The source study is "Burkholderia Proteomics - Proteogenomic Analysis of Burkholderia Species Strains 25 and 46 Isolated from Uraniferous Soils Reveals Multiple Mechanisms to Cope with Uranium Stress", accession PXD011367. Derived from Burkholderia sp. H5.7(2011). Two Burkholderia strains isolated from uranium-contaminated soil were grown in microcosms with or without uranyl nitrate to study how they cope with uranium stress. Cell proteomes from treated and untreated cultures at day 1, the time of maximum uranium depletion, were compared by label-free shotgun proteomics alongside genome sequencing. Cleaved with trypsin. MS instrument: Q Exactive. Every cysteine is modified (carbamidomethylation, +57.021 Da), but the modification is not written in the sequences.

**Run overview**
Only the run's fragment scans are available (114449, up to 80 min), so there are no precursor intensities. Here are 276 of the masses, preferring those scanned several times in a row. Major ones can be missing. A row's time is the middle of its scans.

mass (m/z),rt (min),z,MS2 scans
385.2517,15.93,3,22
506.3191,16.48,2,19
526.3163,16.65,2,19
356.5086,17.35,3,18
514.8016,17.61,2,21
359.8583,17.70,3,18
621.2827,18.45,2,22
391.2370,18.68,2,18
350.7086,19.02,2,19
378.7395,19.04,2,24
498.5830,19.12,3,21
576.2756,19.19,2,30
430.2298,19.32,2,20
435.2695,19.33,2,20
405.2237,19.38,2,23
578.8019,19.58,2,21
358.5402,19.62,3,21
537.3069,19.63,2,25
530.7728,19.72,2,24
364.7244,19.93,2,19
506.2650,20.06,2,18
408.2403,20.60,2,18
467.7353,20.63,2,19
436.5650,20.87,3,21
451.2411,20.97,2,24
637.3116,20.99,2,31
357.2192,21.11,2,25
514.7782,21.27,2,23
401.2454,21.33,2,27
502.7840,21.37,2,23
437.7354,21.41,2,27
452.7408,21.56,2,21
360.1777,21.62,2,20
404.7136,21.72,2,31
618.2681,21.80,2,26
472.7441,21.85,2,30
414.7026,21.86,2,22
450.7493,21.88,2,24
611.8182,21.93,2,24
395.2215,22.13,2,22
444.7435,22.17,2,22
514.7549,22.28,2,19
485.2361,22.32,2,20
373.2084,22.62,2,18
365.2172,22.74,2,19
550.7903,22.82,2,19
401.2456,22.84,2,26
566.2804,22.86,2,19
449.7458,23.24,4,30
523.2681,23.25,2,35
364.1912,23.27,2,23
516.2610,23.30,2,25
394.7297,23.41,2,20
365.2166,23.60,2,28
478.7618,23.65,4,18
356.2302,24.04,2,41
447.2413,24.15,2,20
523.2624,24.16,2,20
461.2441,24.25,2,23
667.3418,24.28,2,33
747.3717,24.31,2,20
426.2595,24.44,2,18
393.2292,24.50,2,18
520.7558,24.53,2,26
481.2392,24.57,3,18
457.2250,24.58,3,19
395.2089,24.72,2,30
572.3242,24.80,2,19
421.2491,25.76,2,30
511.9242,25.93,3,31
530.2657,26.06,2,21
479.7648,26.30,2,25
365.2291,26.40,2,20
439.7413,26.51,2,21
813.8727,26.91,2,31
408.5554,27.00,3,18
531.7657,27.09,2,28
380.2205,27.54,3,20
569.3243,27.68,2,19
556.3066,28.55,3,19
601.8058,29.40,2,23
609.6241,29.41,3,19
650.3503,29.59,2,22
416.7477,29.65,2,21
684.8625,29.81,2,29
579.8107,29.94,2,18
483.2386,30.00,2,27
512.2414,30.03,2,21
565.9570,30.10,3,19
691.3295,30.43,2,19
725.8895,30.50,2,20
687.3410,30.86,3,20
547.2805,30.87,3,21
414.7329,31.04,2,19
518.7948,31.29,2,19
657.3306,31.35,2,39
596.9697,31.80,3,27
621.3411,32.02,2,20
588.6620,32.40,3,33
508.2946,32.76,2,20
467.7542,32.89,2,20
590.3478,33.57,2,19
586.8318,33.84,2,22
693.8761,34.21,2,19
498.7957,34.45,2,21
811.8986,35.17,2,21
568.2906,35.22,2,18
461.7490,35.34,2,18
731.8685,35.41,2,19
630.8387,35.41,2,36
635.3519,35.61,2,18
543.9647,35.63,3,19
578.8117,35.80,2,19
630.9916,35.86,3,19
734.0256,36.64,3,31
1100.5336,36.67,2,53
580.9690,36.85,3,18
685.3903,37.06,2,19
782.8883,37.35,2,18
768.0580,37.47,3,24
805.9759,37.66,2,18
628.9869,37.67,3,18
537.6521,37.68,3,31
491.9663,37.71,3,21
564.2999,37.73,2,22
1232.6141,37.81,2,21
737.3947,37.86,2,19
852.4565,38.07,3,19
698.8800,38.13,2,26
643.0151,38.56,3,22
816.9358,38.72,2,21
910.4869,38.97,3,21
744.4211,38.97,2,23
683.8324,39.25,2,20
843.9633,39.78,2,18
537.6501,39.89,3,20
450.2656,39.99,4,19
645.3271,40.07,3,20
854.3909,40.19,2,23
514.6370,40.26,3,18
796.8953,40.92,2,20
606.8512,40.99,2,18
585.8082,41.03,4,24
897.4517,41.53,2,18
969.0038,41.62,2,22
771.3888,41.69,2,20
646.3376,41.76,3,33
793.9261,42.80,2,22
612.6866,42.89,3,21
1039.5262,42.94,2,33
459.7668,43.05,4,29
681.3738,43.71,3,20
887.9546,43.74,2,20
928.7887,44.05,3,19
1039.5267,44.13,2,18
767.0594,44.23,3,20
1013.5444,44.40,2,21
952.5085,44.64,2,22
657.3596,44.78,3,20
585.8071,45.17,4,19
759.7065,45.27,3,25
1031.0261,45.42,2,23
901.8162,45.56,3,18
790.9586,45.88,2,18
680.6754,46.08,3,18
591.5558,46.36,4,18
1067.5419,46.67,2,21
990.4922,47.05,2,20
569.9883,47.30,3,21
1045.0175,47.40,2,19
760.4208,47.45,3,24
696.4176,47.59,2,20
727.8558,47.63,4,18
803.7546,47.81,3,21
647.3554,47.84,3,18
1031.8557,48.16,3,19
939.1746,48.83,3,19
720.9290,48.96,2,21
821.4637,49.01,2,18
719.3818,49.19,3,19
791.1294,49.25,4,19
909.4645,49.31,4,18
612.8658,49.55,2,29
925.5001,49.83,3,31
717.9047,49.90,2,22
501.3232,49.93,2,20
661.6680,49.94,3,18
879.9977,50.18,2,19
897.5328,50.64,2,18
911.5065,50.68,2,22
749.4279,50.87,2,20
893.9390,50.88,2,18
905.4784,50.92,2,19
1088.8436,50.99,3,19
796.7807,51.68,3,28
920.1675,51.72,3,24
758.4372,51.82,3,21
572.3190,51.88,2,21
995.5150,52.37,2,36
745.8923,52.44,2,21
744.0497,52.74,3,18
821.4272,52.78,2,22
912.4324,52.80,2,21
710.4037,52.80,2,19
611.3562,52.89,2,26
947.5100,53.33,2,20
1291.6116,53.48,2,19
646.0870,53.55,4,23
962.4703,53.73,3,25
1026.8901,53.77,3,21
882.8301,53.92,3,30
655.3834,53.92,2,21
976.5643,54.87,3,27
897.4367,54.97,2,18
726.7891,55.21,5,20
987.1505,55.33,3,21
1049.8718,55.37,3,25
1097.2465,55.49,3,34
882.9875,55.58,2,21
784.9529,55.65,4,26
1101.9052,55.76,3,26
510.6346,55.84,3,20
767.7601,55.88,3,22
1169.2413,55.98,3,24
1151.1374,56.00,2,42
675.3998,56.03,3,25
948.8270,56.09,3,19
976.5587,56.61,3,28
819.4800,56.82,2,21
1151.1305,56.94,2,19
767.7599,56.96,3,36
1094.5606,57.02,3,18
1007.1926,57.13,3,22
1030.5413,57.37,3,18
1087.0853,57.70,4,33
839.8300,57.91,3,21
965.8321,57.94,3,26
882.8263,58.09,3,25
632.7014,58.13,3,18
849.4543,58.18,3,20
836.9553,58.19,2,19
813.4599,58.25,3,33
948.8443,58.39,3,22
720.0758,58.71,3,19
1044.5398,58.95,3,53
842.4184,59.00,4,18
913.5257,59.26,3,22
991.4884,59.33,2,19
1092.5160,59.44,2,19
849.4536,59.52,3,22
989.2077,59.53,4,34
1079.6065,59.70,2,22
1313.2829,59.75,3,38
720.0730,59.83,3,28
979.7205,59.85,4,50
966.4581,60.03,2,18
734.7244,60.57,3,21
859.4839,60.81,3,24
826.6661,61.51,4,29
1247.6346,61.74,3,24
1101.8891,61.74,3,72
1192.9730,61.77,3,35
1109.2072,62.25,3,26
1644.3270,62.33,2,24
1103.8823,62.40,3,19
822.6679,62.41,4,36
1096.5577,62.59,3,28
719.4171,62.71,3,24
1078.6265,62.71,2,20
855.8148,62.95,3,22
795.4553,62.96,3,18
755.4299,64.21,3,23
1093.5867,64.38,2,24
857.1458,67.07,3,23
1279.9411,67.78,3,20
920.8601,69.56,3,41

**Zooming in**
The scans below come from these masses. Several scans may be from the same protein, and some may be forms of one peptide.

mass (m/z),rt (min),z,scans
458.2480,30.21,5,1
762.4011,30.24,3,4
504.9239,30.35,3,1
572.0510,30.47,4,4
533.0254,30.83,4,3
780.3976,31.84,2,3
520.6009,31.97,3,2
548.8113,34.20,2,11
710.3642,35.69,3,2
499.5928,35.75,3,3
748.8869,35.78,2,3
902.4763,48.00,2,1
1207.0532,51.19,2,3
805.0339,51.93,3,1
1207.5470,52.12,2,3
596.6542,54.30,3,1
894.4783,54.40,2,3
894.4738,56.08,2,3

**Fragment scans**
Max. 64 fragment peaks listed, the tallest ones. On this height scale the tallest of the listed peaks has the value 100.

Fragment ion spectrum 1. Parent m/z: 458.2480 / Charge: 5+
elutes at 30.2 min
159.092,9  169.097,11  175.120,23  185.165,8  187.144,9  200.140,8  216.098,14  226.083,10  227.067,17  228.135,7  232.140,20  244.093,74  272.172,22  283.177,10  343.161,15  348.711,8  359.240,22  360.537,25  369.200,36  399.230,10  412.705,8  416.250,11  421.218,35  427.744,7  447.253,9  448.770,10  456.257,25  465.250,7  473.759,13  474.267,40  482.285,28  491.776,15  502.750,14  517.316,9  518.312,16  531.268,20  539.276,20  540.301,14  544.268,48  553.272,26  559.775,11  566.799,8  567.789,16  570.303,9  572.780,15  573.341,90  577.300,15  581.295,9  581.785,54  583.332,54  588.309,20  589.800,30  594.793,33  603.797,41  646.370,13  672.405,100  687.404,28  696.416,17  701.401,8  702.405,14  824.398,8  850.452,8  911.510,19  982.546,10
Candidate: RLNADRDYTTPAGGTLTLHGR via the M+2 peak - probable
Source protein: Malate synthase G (glcB, A0A108ESP9, Burkholderia ubonensis)
Fragment annotation: 169.097: internal PA, 175.120: y1, 200.140: internal LN-CO, 216.098: internal GGT, 228.135: internal LN, 232.140: y2, 348.711: y6 2+, 360.537: y11 3+, 369.200: y3, 412.705: b7-NH3 2+, 421.218: b7 2+, 427.744: y8 2+, 447.253: y9-H2O 2+, 456.257: y9 2+, 482.285: y4, 491.776: y10 2+, 502.750: b8 2+, 540.301: y11 2+, 544.268: b9-H2O 2+, 553.272: b9 2+, 570.303: b5, 583.332: y5, 594.793: b10-H2O 2+, 603.797: b10 2+, 696.416: y6, 824.398: b7-NH3, 911.510: y9, 982.546: y10

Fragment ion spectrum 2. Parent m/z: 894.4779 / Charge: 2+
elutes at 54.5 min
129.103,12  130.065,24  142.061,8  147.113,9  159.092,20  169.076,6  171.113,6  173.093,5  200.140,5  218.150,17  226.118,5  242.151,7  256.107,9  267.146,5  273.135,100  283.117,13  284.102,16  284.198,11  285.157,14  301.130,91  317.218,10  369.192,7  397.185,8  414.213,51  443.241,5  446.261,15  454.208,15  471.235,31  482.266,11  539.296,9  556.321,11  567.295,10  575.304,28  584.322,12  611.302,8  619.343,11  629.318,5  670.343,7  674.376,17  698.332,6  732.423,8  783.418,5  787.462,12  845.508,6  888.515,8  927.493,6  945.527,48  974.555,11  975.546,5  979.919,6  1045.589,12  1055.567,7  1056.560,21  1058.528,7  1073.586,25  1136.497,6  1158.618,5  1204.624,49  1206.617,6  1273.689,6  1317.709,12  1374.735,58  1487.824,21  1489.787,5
Candidate: NWLGLMQGTLVEEVAK - secure
Source protein: Malate synthase G (glcB, A0A108ESP9, Burkholderia ubonensis)
Fragment annotation: 129.103: y1-H2O, 147.113: y1, 159.092: imm. W, 171.113: internal LG, 200.140: y2-H2O, 218.150: y2, 273.135: a2, 283.117: b2-H2O, 284.102: b2-NH3, 284.198: internal LGL, 301.130: b2, 317.218: y3, 397.185: b3-NH3, 414.213: b3, 443.241: a4, 446.261: y4, 454.208: b4-NH3, 471.235: b4, 556.321: a5, 567.295: b5-NH3, 575.304: y5, 584.322: b5, 674.376: y6, 698.332: b6-NH3, 787.462: y7, 888.515: y8, 945.527: y9, 1055.567: y10-H2O, 1056.560: y10-NH3, 1073.586: y10, 1204.624: y11, 1317.709: y12, 1374.735: y13, 1487.824: y14

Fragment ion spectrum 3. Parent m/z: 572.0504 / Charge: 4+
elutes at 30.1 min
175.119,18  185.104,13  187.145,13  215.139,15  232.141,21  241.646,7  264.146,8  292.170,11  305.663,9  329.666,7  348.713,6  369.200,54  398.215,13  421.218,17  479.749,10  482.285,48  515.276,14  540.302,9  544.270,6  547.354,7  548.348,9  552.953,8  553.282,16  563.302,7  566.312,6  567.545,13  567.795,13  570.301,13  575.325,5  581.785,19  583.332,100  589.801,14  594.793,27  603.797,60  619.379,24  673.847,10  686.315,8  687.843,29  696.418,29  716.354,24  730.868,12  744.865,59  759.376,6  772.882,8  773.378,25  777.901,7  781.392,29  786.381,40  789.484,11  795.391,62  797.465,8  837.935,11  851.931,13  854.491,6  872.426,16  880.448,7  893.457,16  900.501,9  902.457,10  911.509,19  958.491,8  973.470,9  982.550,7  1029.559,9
Candidate: RLNADRDYTTPAGGTLTLHGR - secure
Source protein: Malate synthase G (glcB, A0A108ESP9, Burkholderia ubonensis)
Fragment annotation: 175.119: y1, 185.104: y3 2+, 187.145: internal TL-CO, 215.139: internal TL, 232.141: y2, 241.646: y4 2+, 292.170: y5 2+, 348.713: y6 2+, 369.200: y3, 421.218: b7 2+, 482.285: y4, 540.302: y11 2+, 544.270: b9-H2O 2+, 566.312: y5-NH3, 567.545: precursor-H2O 4+, 567.795: precursor-NH3 4+, 570.301: b5, 583.332: y5, 594.793: b10-H2O 2+, 603.797: b10 2+, 687.843: b12 2+, 696.418: y6, 716.354: b13 2+, 744.865: b14 2+, 786.381: b15-H2O 2+, 795.391: b15 2+, 797.465: y7, 851.931: b16 2+, 854.491: y8, 893.457: b17-H2O 2+, 902.457: b17 2+, 911.509: y9, 982.550: y10

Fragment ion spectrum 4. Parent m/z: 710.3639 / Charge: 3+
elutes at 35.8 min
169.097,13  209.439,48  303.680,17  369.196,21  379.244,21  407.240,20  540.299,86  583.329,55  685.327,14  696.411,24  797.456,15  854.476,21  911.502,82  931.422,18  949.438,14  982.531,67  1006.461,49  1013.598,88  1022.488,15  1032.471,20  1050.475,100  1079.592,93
Against scan 3, this peptide measures about 156.10 Da lighter. Shared peaks include that scan's y3, y5, y6, y7, y8, y9, y10 and y11 2+.
Candidate: LNADRDYTTPAGGTLTLHGR - secure
Source protein: Malate synthase G (glcB, A0A108ESP9, Burkholderia ubonensis)
Fragment annotation: 169.097: internal PA, 369.196: y3, 540.299: y11 2+, 583.329: y5, 685.327: b6, 696.411: y6, 797.456: y7, 854.476: y8, 911.502: y9, 931.422: b8-H2O, 949.438: b8, 982.531: y10, 1022.488: a9, 1032.471: b9-H2O, 1050.475: b9, 1079.592: y11

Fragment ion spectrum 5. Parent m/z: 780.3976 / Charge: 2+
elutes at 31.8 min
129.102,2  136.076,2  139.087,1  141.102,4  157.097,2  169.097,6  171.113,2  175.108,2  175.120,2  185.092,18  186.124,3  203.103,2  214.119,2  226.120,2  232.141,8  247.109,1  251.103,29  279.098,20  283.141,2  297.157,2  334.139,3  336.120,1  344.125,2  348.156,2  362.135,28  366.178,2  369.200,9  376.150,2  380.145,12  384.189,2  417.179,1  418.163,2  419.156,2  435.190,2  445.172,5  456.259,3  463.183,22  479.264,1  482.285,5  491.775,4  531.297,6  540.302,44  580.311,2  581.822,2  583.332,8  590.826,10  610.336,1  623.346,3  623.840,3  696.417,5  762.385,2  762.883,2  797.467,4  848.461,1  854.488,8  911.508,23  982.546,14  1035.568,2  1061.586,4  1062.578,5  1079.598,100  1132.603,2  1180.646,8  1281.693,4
Compared with scan 4, this peptide measures about 569.29 Da lighter. The peaks in common include scan 4's y5, y6, y7, y8, y9, y10, y11 and y11 2+. Shifted by that mass: that scan's b8 to 380.145 (b3 here).
Candidate: DYTTPAGGTLTLHGR - secure
Source protein: Malate synthase G (glcB, A0A108ESP9, Burkholderia ubonensis)
Fragment annotation: 136.076: imm. Y, 141.102: internal PA-CO, 169.097: internal PA, 175.108: internal TT-CO, 175.120: y1, 185.092: internal TT-H2O, 203.103: internal TT, 226.120: internal PAG, 232.141: y2, 251.103: a2, 279.098: b2, 283.141: internal PAGG, 362.135: b3-H2O, 369.200: y3, 380.145: b3, 384.189: internal PAGGT, 456.259: y9 2+, 463.183: b4-H2O, 482.285: y4, 491.775: y10 2+, 531.297: y11-H2O 2+, 540.302: y11 2+, 581.822: y12-H2O 2+, 583.332: y5, 590.826: y12 2+, 696.417: y6, 797.467: y7, 854.488: y8, 911.508: y9, 982.546: y10, 1061.586: y11-H2O, 1062.578: y11-NH3, 1079.598: y11, 1180.646: y12, 1281.693: y13

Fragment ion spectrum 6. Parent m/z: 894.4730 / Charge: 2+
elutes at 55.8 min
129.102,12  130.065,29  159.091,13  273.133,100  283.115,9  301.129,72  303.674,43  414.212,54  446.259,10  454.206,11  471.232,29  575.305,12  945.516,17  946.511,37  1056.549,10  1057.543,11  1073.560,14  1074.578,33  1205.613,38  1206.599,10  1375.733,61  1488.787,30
The same precursor as scan 2. Shared peaks include scan 2's b2, b3, b4, y4, y5 and y9.
Candidate: NWLGLMQGTLVEEVAK - probable
Source protein: Malate synthase G (glcB, A0A108ESP9, Burkholderia ubonensis)
Fragment annotation: 129.102: y1-H2O, 159.091: imm. W, 273.133: a2, 283.115: b2-H2O, 301.129: b2, 414.212: b3, 446.259: y4, 454.206: b4-NH3, 471.232: b4, 575.305: y5, 945.516: y9, 1056.549: y10-NH3, 1057.543: y10-NH3 13C

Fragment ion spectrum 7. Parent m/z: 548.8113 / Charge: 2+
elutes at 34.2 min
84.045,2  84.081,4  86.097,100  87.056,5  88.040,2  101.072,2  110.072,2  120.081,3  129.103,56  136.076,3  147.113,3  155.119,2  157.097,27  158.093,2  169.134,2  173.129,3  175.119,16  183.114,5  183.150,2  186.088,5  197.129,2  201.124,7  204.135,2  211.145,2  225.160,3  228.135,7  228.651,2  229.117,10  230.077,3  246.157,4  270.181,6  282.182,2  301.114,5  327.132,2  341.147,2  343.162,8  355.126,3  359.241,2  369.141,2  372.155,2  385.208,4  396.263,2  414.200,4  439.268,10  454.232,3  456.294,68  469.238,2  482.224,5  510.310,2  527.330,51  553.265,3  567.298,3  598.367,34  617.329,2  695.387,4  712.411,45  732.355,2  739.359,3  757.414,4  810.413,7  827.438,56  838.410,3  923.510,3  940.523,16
Candidate: GVLDNAAPLAR - secure
Source protein: Malate synthase G (glcB, A0A108ESP9, Burkholderia ubonensis)
Fragment annotation: 86.097: imm. L/I, 87.056: imm. N, 88.040: imm. D, 129.103: a2, 157.097: b2, 158.093: y1-NH3, 175.119: y1, 183.150: internal PL-CO, 186.088: internal NA, 201.124: internal LD-CO, 211.145: internal PL, 229.117: internal LD, 230.077: internal DN, 246.157: y2, 270.181: b3, 282.182: internal APL, 301.114: internal DNA, 343.162: internal LDN, 359.241: y3, 372.155: internal DNAA, 385.208: b4, 414.200: internal LDNA, 439.268: y4-NH3, 456.294: y4, 482.224: b5-NH3, 527.330: y5, 553.265: b6-NH3, 598.367: y6, 695.387: y7-NH3, 712.411: y7, 810.413: y8-NH3, 827.438: y8, 940.523: y9

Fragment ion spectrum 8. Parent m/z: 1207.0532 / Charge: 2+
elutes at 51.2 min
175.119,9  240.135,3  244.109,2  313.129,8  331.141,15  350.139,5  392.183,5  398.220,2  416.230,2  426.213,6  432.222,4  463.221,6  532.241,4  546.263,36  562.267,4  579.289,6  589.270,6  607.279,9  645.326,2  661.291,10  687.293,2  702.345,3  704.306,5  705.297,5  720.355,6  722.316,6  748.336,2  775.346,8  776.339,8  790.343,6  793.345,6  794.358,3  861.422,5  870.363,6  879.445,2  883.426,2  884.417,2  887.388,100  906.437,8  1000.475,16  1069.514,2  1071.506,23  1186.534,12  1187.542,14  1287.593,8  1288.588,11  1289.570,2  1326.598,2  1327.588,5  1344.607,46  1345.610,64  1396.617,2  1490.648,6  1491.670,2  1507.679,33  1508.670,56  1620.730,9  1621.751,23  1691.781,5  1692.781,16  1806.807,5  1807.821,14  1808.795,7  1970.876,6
Candidate: WGSLYDALYGTDALPEDNGAER - secure
Source protein: Malate synthase G (glcB, A0A108ESP9, Burkholderia ubonensis)
Fragment annotation: 175.119: y1, 244.109: b2, 313.129: b3-H2O, 331.141: b3, 392.183: internal LYD, 426.213: b4-H2O, 432.222: y4, 463.221: internal LYDA, 546.263: y5, 589.270: b5-H2O, 607.279: b5, 661.291: y6, 704.306: b6-H2O, 722.316: b6, 775.346: b7-H2O, 790.343: y7, 793.345: b7, 870.363: y8-NH3, 887.388: y8, 906.437: b8, 1000.475: y9, 1069.514: b9, 1071.506: y10, 1186.534: y11, 1187.542: y11 13C, 1287.593: y12, 1288.588: y12 13C, 1326.598: y13-H2O, 1327.588: y13-NH3, 1344.607: y13, 1345.610: y13 13C, 1490.648: y14-NH3, 1507.679: y14, 1508.670: y14 13C, 1620.730: y15, 1691.781: y16, 1806.807: y17

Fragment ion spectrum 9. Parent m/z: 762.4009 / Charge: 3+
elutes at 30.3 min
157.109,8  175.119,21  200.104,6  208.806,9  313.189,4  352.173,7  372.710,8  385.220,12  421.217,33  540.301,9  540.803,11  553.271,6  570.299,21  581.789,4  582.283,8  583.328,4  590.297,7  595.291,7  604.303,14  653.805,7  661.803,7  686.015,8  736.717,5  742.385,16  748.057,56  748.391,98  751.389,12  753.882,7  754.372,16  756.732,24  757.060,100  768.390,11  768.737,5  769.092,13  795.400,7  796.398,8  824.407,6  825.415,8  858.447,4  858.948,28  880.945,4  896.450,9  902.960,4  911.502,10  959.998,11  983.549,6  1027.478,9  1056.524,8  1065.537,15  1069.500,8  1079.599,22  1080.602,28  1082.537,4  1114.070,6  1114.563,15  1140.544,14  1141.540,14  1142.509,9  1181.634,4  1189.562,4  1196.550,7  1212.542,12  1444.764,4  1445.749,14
Same neutral mass as scan 3, at another charge and at about the same time. The peaks in common include that scan's b5, b7 2+, b15 2+, y1, y5, y9 and y11 2+.
Candidate: RLNADRDYTTPAGGTLTLHGR - probable
Source protein: Malate synthase G (glcB, A0A108ESP9, Burkholderia ubonensis)
Fragment annotation: 157.109: y1-H2O, 175.119: y1, 352.173: y3-NH3, 421.217: b7 2+, 540.301: y11 2+, 540.803: y11 2+ 13C, 553.271: b9 2+, 570.299: b5, 583.328: y5, 595.291: b10-NH3 2+, 756.732: precursor-NH3 3+, 795.400: b15 2+, 824.407: b7-NH3, 858.447: y16 2+, 911.502: y9, 1056.524: y20-NH3 2+, 1079.599: y11, 1080.602: y11 13C, 1189.562: b10-NH3, 1444.764: y14

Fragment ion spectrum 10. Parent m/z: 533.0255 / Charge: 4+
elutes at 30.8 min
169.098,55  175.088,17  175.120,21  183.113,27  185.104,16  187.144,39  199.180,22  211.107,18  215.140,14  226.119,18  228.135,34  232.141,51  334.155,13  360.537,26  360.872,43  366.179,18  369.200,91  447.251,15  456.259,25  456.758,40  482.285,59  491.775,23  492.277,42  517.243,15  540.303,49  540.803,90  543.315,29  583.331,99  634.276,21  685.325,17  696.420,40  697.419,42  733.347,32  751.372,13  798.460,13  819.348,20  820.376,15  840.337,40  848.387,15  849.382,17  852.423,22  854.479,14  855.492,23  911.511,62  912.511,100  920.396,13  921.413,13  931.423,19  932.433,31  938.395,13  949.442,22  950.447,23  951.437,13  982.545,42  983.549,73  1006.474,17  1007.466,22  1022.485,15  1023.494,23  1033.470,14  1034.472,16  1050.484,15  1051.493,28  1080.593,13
The same neutral mass as scan 4, in a different charge state, but 5 min earlier. The peaks in common include that scan's b9, y3, y5, y6, y8, y9, y10 and y11 2+.
Candidate: LNADRDYTTPAGGTLTLHGR - secure
Source protein: Malate synthase G (glcB, A0A108ESP9, Burkholderia ubonensis)
Fragment annotation: 169.098: internal PA, 175.120: y1, 185.104: y3 2+, 187.144: internal TL-CO, 211.107: b2-NH3, 215.140: internal TL, 226.119: internal PAG, 228.135: b2, 232.141: y2, 360.537: y11 3+, 369.200: y3, 447.251: y9-H2O 2+, 456.259: y9 2+, 482.285: y4, 491.775: y10 2+, 540.303: y11 2+, 583.331: y5, 685.325: b6, 696.420: y6, 848.387: b7, 854.479: y8, 911.511: y9, 931.423: b8-H2O, 949.442: b8, 950.447: b8 13C, 982.545: y10, 1033.470: b9-NH3, 1034.472: b9-NH3 13C, 1050.484: b9

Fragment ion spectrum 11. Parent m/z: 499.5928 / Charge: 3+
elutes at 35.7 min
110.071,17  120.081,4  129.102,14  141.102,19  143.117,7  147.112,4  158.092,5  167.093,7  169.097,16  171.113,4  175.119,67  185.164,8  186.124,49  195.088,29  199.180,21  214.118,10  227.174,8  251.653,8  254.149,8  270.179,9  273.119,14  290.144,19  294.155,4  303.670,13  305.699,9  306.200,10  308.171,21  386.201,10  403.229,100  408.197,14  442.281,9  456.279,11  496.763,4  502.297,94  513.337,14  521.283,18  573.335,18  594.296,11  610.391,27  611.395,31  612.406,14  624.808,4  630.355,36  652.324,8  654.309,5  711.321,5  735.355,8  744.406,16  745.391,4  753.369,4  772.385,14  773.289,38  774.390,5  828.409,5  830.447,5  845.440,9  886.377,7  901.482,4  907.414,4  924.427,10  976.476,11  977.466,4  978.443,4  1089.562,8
Candidate: NVGHLMTNGAVLDR - secure
Source protein: Malate synthase G (glcB, A0A108ESP9, Burkholderia ubonensis)
Fragment annotation: 110.071: imm. H, 143.117: internal AV-CO, 158.092: y1-NH3, 167.093: internal GH-CO, 171.113: internal AV, 175.119: y1, 186.124: a2, 195.088: internal GH, 214.118: b2, 251.653: y4 2+, 273.119: y2-NH3, 290.144: y2, 294.155: internal VGH, 308.171: internal GHL, 386.201: y3-NH3, 403.229: y3, 408.197: b4, 502.297: y4, 521.283: b5, 573.335: y5, 630.355: y6, 652.324: b6, 735.355: b7-H2O, 744.406: y7, 753.369: b7, 828.409: y8-NH3, 845.440: y8, 907.414: b9-NH3, 924.427: b9, 976.476: y9, 977.466: b10-H2O, 978.443: b10-NH3, 1089.562: y10

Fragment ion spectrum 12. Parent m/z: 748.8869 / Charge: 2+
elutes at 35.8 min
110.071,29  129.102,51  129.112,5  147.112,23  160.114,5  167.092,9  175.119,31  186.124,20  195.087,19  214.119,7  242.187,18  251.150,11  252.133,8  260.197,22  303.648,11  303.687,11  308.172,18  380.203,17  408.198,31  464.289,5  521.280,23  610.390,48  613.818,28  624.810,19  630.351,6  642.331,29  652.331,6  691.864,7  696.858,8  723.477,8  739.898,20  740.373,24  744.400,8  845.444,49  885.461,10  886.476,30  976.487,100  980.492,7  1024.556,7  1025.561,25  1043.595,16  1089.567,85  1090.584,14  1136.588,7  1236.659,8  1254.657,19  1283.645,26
The same neutral mass as scan 11, in a different charge state and at about the same time. Recurring here: that scan's b5, b6, y1, y6, y7, y8, y9 and y10.
Candidate: NVGHLMTNGAVLDR - secure
Source protein: Malate synthase G (glcB, A0A108ESP9, Burkholderia ubonensis)
Fragment annotation: 110.071: imm. H, 129.112: imm. R, 167.092: internal GH-CO, 175.119: y1, 186.124: a2, 195.087: internal GH, 214.119: b2, 251.150: internal HL, 308.172: internal GHL, 380.203: a4, 408.198: b4, 521.280: b5, 613.818: y11 2+, 630.351: y6, 642.331: y12 2+, 652.331: b6, 691.864: y13 2+, 740.373: precursor-NH3 2+, 744.400: y7, 845.444: y8, 976.487: y9, 1089.567: y10, 1283.645: y12
Likely interfering peptide: KLTQGDELPPGVLK (2+), giving 147.112: y1, 242.187: b2, 260.197: y2, 610.390: y6, 723.477: y7, 885.461: b8, 1136.588: b11

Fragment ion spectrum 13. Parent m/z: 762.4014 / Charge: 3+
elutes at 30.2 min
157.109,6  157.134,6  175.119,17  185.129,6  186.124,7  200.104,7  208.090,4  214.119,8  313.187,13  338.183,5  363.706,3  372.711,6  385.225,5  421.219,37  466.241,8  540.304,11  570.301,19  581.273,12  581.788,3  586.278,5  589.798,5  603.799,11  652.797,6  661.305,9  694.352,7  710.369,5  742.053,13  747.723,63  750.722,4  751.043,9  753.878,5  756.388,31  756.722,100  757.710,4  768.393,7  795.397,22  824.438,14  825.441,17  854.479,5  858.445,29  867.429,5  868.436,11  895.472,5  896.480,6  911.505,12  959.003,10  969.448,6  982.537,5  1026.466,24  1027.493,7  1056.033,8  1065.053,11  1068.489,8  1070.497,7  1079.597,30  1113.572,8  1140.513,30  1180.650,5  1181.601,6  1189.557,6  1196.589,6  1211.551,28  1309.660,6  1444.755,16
The same precursor as scan 9 and at about the same time. The peaks in common include scan 9's b7 2+, b15 2+, y1, y9, y11, y11 2+, y14 and y16 2+.
Candidate: RLNADRDYTTPAGGTLTLHGR - secure
Source protein: Malate synthase G (glcB, A0A108ESP9, Burkholderia ubonensis)
Fragment annotation: 157.109: y1-H2O, 175.119: y1, 363.706: b6 2+, 421.219: b7 2+, 540.304: y11 2+, 570.301: b5, 603.799: b10 2+, 710.369: y20 3+, 756.388: precursor-H2O 3+, 756.722: precursor-NH3 3+, 795.397: b15 2+, 854.479: y8, 858.445: y16 2+, 911.505: y9, 959.003: b18 2+, 982.537: y10, 1056.033: b20 2+, 1065.053: y20 2+, 1079.597: y11, 1180.650: y12, 1189.557: b10-NH3, 1444.755: y14

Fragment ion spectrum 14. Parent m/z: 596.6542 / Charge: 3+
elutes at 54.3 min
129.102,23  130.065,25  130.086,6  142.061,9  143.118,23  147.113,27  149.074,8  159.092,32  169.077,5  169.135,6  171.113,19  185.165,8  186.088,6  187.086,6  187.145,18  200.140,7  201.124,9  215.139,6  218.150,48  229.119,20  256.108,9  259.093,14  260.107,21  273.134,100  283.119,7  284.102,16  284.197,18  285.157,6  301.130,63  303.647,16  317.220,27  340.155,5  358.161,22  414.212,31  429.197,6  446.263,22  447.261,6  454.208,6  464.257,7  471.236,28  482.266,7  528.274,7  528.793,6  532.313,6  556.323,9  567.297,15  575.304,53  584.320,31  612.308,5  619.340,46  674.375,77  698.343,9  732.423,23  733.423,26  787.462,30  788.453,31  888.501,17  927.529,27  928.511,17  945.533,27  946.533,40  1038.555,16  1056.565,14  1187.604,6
Same neutral mass as scan 2, in a different charge state and at about the same time. Shared peaks include that scan's y2, y3, y4, y5, y6, y7, y8 and y9.
Candidate: NWLGLMQGTLVEEVAK - secure
Source protein: Malate synthase G (glcB, A0A108ESP9, Burkholderia ubonensis)
Fragment annotation: 129.102: y1-H2O, 130.086: y1-NH3, 143.118: internal LG-CO, 147.113: y1, 159.092: imm. W, 171.113: internal LG, 186.088: internal QG, 187.145: internal TL-CO, 200.140: y2-H2O, 201.124: y2-NH3, 215.139: internal TL, 218.150: y2, 229.119: internal VE, 259.093: internal EE, 260.107: internal MQ, 273.134: a2, 283.119: b2-H2O, 284.102: b2-NH3, 284.197: internal LGL, 301.130: b2, 317.220: y3, 358.161: internal VEE, 414.212: b3, 429.197: internal EEVA, 446.263: y4, 454.208: b4-NH3, 464.257: y9-H2O 2+, 471.236: b4, 556.323: a5, 567.297: b5-NH3, 575.304: y5, 584.320: b5, 674.375: y6, 698.343: b6-NH3, 787.462: y7, 888.501: y8, 927.529: y9-H2O, 928.511: y9-NH3, 945.533: y9, 1056.565: y10-NH3, 1187.604: y11-NH3

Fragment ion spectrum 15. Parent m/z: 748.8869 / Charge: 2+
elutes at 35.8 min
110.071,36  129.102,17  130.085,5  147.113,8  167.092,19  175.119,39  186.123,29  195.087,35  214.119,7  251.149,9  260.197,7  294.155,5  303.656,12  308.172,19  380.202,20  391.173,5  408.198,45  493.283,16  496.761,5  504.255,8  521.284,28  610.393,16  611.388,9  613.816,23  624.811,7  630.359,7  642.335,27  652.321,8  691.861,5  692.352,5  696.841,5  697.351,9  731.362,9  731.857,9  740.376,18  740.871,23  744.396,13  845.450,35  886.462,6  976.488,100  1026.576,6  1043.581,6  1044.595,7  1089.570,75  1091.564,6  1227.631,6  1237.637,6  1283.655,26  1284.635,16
Same precursor as scan 12 and at about the same time. Shared peaks include scan 12's y7, y8, y9, y10, y11 2+, y12, y12 2+ and y13 2+.
Candidate: NVGHLMTNGAVLDR - secure
Source protein: Malate synthase G (glcB, A0A108ESP9, Burkholderia ubonensis)
Fragment annotation: 110.071: imm. H, 167.092: internal GH-CO, 175.119: y1, 186.123: a2, 195.087: internal GH, 214.119: b2, 251.149: internal HL, 294.155: internal VGH, 308.172: internal GHL, 380.202: a4, 391.173: b4-NH3, 408.198: b4, 504.255: b5-NH3, 521.284: b5, 613.816: y11 2+, 630.359: y6, 642.335: y12 2+, 652.321: b6, 691.861: y13 2+, 740.376: precursor-NH3 2+, 740.871: precursor-NH3 2+ 13C, 744.396: y7, 845.450: y8, 976.488: y9, 1089.570: y10, 1283.655: y12

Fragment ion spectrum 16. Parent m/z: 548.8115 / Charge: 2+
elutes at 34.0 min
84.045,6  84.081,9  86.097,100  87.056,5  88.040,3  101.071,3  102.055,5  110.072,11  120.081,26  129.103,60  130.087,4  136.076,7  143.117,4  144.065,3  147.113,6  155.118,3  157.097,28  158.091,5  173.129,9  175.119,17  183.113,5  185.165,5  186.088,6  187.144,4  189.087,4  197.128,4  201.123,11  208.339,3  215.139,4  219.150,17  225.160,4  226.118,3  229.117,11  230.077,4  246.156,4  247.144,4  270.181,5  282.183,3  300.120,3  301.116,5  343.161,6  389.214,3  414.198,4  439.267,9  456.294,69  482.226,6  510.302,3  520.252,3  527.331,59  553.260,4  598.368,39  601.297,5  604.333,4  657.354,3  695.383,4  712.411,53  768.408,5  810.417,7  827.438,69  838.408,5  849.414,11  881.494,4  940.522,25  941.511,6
Same precursor as scan 7 and at about the same time. The peaks in common include scan 7's y1, y2, y4, y5, y6, y7, y8 and y9.
Candidate: GVLDNAAPLAR - secure
Source protein: Malate synthase G (glcB, A0A108ESP9, Burkholderia ubonensis)
Fragment annotation: 86.097: imm. L/I, 87.056: imm. N, 88.040: imm. D, 129.103: a2, 157.097: b2, 158.091: y1-NH3, 175.119: y1, 186.088: internal NA, 201.123: internal LD-CO, 229.117: internal LD, 230.077: internal DN, 246.156: y2, 270.181: b3, 282.183: internal APL, 301.116: internal DNA, 343.161: internal LDN, 414.198: internal LDNA, 439.267: y4-NH3, 456.294: y4, 482.226: b5-NH3, 510.302: y5-NH3, 527.331: y5, 553.260: b6-NH3, 598.368: y6, 695.383: y7-NH3, 712.411: y7, 810.417: y8-NH3, 827.438: y8, 940.522: y9

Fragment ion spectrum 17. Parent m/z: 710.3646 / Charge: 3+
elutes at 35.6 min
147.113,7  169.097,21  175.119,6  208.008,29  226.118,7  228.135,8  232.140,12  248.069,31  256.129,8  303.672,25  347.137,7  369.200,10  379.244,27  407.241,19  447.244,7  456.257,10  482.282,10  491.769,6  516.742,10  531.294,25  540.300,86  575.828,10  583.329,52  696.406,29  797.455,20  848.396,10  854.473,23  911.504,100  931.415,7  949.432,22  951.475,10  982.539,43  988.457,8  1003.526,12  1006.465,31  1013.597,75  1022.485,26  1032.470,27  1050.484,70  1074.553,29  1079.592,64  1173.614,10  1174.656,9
Same neutral mass as scan 10, at another charge, but 5 min later. The peaks in common include scan 10's y5, y6, y8, y9, y9 2+, y10, y10 2+ and y11 2+.
Candidate: LNADRDYTTPAGGTLTLHGR - secure
Source protein: Malate synthase G (glcB, A0A108ESP9, Burkholderia ubonensis)
Fragment annotation: 169.097: internal PA, 175.119: y1, 226.118: internal PAG, 228.135: b2, 232.140: y2, 369.200: y3, 447.244: y9-H2O 2+, 456.257: y9 2+, 482.282: y4, 491.769: y10 2+, 516.742: b9-H2O 2+, 531.294: y11-H2O 2+, 540.300: y11 2+, 583.329: y5, 696.406: y6, 797.455: y7, 848.396: b7, 854.473: y8, 911.504: y9, 931.415: b8-H2O, 949.432: b8, 951.475: y18 2+, 982.539: y10, 1022.485: a9, 1032.470: b9-H2O, 1050.484: b9, 1079.592: y11

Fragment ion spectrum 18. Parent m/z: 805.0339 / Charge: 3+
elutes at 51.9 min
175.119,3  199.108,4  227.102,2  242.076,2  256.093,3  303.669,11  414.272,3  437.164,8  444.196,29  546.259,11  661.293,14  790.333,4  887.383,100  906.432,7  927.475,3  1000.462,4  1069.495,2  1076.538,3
The same neutral mass as scan 8, at another charge. Shared peaks include scan 8's b8, b9, y1, y5, y6, y7, y8 and y9.
Candidate: WGSLYDALYGTDALPEDNGAER - probable
Source protein: Malate synthase G (glcB, A0A108ESP9, Burkholderia ubonensis)
Fragment annotation: 175.119: y1, 199.108: internal PE-CO, 227.102: internal PE, 437.164: internal YGTD, 444.196: y8 2+, 546.259: y5, 661.293: y6, 790.333: y7, 887.383: y8, 906.432: b8, 1000.462: y9, 1069.495: b9

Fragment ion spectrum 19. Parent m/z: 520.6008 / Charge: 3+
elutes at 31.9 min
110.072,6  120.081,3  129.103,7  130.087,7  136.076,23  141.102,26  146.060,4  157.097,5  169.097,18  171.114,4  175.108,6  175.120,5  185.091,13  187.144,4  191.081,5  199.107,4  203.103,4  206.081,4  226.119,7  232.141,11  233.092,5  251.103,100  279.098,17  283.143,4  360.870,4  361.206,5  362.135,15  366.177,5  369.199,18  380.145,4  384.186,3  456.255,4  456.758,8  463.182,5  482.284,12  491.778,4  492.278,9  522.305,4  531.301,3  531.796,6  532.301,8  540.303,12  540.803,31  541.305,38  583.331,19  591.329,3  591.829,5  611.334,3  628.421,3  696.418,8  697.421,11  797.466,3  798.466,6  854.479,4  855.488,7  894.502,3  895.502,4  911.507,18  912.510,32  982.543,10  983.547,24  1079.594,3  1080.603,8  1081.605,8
The same neutral mass as scan 5, at another charge and at about the same time. Recurring here: scan 5's y7, y8, y9, y9 2+, y10, y10 2+, y11 and y11 2+.
Candidate: DYTTPAGGTLTLHGR - secure
Source protein: Malate synthase G (glcB, A0A108ESP9, Burkholderia ubonensis)
Fragment annotation: 110.072: imm. H, 136.076: imm. Y, 141.102: internal PA-CO, 169.097: internal PA, 171.114: internal TP-CO, 175.108: internal TT-CO, 175.120: y1, 185.091: internal TT-H2O, 199.107: internal TP, 203.103: internal TT, 226.119: internal PAG, 232.141: y2, 251.103: a2, 279.098: b2, 283.143: internal PAGG, 362.135: b3-H2O, 369.199: y3, 380.145: b3, 384.186: internal PAGGT, 456.255: y9 2+, 463.182: b4-H2O, 482.284: y4, 491.778: y10 2+, 531.301: y11-H2O 2+, 540.303: y11 2+, 583.331: y5, 696.418: y6, 797.466: y7, 854.479: y8, 911.507: y9, 982.543: y10, 1079.594: y11

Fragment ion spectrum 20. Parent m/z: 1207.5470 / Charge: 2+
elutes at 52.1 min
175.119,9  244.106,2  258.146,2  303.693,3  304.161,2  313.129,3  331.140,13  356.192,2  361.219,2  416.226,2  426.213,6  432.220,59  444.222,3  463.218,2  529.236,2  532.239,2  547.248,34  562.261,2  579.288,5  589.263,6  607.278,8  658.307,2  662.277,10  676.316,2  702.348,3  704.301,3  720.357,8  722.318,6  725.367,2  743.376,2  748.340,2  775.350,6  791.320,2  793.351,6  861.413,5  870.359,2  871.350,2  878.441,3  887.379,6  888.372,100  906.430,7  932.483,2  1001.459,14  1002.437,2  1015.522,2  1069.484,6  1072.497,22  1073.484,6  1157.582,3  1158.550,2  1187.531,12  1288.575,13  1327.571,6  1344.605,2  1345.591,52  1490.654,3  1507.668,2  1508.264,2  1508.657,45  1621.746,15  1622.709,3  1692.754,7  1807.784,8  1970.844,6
Compared with scan 8, this peptide measures about 0.99 Da heavier. Shared peaks include that scan's b2, b3, b5, b6, b7, b8, y1 and y4. Shifted by that mass: that scan's y5 to 547.248, y6 to 662.277, y7 to 791.320, y8 to 888.372, y9 to 1001.459.
Candidate: WGSLYDALYGTDALPEDN(deam)GAER - secure
Source protein: Malate synthase G (glcB, A0A108ESP9, Burkholderia ubonensis)
Fragment annotation: 175.119: y1, 244.106: b2, 258.146: internal GSL, 304.161: y2, 313.129: b3-H2O, 331.140: b3, 416.226: a4, 426.213: b4-H2O, 432.220: y4, 444.222: b4, 463.218: internal LYDA, 529.236: y5-H2O, 547.248: y5, 607.278: b5, 662.277: y6, 704.301: b6-H2O, 722.318: b6, 775.350: b7-H2O, 791.320: y7, 793.351: b7, 870.359: y8-H2O, 871.350: y8-NH3, 878.441: a8, 888.372: y8, 906.430: b8, 1001.459: y9, 1069.484: b9, 1072.497: y10, 1187.531: y11, 1288.575: y12, 1327.571: y13-H2O, 1345.591: y13, 1490.654: y14-H2O, 1508.657: y14, 1621.746: y15, 1692.754: y16, 1807.784: y17, 1970.844: y18

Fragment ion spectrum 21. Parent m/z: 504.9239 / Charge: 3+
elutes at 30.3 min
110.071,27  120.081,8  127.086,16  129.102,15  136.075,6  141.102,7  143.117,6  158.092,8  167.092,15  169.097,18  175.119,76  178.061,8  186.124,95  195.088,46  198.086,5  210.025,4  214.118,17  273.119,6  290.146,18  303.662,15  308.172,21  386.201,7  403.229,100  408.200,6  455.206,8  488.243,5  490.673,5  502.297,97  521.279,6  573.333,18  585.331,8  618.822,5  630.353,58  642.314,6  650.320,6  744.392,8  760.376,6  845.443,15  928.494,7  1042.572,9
Relative to scan 12, the neutral mass is about 15.99 Da heavier. Shared peaks include scan 12's b2, b4, b5, y1, y6, y7 and y8. Moved by the same mass, divided by the ion's charge: that scan's y12 2+ to 650.320.
Candidate: NVGHLM(ox)TNGAVLDR - secure
Source protein: Malate synthase G (glcB, A0A108ESP9, Burkholderia ubonensis)
Fragment annotation: 110.071: imm. H, 158.092: y1-NH3, 167.092: internal GH-CO, 175.119: y1, 186.124: a2, 195.088: internal GH, 214.118: b2, 273.119: y2-NH3, 290.146: y2, 308.172: internal GHL, 386.201: y3-NH3, 403.229: y3, 408.200: b4, 455.206: internal GHLM(ox), 502.297: y4, 521.279: b5, 573.333: y5, 630.353: y6, 650.320: y12 2+, 744.392: y7, 845.443: y8

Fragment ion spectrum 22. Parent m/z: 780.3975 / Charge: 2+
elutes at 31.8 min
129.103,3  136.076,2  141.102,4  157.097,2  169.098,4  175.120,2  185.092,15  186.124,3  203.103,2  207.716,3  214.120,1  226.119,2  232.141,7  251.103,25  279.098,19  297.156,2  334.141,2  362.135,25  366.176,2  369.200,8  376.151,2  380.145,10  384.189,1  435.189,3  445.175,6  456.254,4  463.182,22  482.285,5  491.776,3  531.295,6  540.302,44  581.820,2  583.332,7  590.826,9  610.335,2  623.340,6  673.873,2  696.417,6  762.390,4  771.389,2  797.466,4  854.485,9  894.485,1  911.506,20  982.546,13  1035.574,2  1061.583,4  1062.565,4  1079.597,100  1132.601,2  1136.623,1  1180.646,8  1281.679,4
The same neutral mass as scan 19, in a different charge state and at about the same time. Shared peaks include scan 19's y7, y8, y9, y9 2+, y10, y10 2+, y11 and y11 2+.
Candidate: DYTTPAGGTLTLHGR - secure
Source protein: Malate synthase G (glcB, A0A108ESP9, Burkholderia ubonensis)
Fragment annotation: 136.076: imm. Y, 141.102: internal PA-CO, 169.098: internal PA, 175.120: y1, 185.092: internal TT-H2O, 203.103: internal TT, 226.119: internal PAG, 232.141: y2, 251.103: a2, 279.098: b2, 362.135: b3-H2O, 369.200: y3, 380.145: b3, 384.189: internal PAGGT, 456.254: y9 2+, 463.182: b4-H2O, 482.285: y4, 491.776: y10 2+, 531.295: y11-H2O 2+, 540.302: y11 2+, 581.820: y12-H2O 2+, 583.332: y5, 590.826: y12 2+, 696.417: y6, 771.389: precursor-H2O 2+, 797.466: y7, 854.485: y8, 894.485: y9-NH3, 911.506: y9, 982.546: y10, 1061.583: y11-H2O, 1062.565: y11-NH3, 1079.597: y11, 1180.646: y12

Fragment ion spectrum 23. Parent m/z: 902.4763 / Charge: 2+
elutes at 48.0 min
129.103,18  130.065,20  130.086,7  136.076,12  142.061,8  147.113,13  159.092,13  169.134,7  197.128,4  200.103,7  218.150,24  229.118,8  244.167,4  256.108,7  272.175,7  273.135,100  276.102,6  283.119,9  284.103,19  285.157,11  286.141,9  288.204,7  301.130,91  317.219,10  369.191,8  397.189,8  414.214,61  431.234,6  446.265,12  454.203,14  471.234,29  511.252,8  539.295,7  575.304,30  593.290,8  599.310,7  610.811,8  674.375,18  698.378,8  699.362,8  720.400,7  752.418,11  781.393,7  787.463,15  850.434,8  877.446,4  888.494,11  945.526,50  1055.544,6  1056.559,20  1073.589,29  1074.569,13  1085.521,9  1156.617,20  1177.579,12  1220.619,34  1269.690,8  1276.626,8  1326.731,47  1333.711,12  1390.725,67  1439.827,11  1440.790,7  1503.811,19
Relative to scan 2, the neutral mass is about 16.00 Da heavier. The peaks in common include scan 2's y2, y3, y4, y5, y6, y7, y9 and y10. Shifted by that mass: that scan's y11 to 1220.619, y12 to 1333.711, y13 to 1390.725, y14 to 1503.811.
Candidate: NWLGLM(ox)QGTLVEEVAK - secure
Source protein: Malate synthase G (glcB, A0A108ESP9, Burkholderia ubonensis)
Fragment annotation: 129.103: y1-H2O, 130.086: y1-NH3, 147.113: y1, 159.092: imm. W, 218.150: y2, 229.118: internal VE, 273.135: a2, 276.102: internal M(ox)Q, 283.119: b2-H2O, 284.103: b2-NH3, 301.130: b2, 317.219: y3, 397.189: b3-NH3, 414.214: b3, 431.234: internal LGLM(ox), 446.265: y4, 471.234: b4, 575.304: y5, 610.811: y11 2+, 674.375: y6, 787.463: y7, 945.526: y9, 1056.559: y10-NH3, 1073.589: y10, 1156.617: y11-CH4SO, 1220.619: y11, 1326.731: y13-CH4SO, 1333.711: y12, 1390.725: y13, 1503.811: y14

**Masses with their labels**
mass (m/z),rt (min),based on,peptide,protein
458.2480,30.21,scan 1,RLNADRDYTTPAGGTLTLHGR via the M+2 peak,glcB
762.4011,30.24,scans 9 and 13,RLNADRDYTTPAGGTLTLHGR,glcB
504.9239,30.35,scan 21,NVGHLM(ox)TNGAVLDR,glcB
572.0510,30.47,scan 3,RLNADRDYTTPAGGTLTLHGR,glcB
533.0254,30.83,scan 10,LNADRDYTTPAGGTLTLHGR,glcB
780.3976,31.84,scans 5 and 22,DYTTPAGGTLTLHGR,glcB
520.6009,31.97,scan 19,DYTTPAGGTLTLHGR,glcB
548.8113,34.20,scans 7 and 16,GVLDNAAPLAR,glcB
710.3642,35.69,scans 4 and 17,LNADRDYTTPAGGTLTLHGR,glcB
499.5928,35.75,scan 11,NVGHLMTNGAVLDR,glcB
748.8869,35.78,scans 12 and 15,NVGHLMTNGAVLDR,glcB
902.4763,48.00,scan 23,NWLGLM(ox)QGTLVEEVAK,glcB
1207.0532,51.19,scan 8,WGSLYDALYGTDALPEDNGAER,glcB
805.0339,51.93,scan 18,WGSLYDALYGTDALPEDNGAER,glcB
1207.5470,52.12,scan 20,WGSLYDALYGTDALPEDN(deam)GAER,glcB
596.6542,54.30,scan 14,NWLGLMQGTLVEEVAK,glcB
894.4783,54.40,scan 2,NWLGLMQGTLVEEVAK,glcB
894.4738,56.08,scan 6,NWLGLMQGTLVEEVAK,glcB

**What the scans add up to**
- Scans 1, 2, 3, 4, 5, 6, 7, 8, 9, 10, 11, 12, 13, 14, 15, 16, 17, 18, 19, 20, 21, 22 and 23: 7 peptides of Malate synthase G (glcB, A0A108ESP9, Burkholderia ubonensis). These scans cover residues 132-153, 171-181, 287-302, 310-330 and 337-350 of its 724 residues.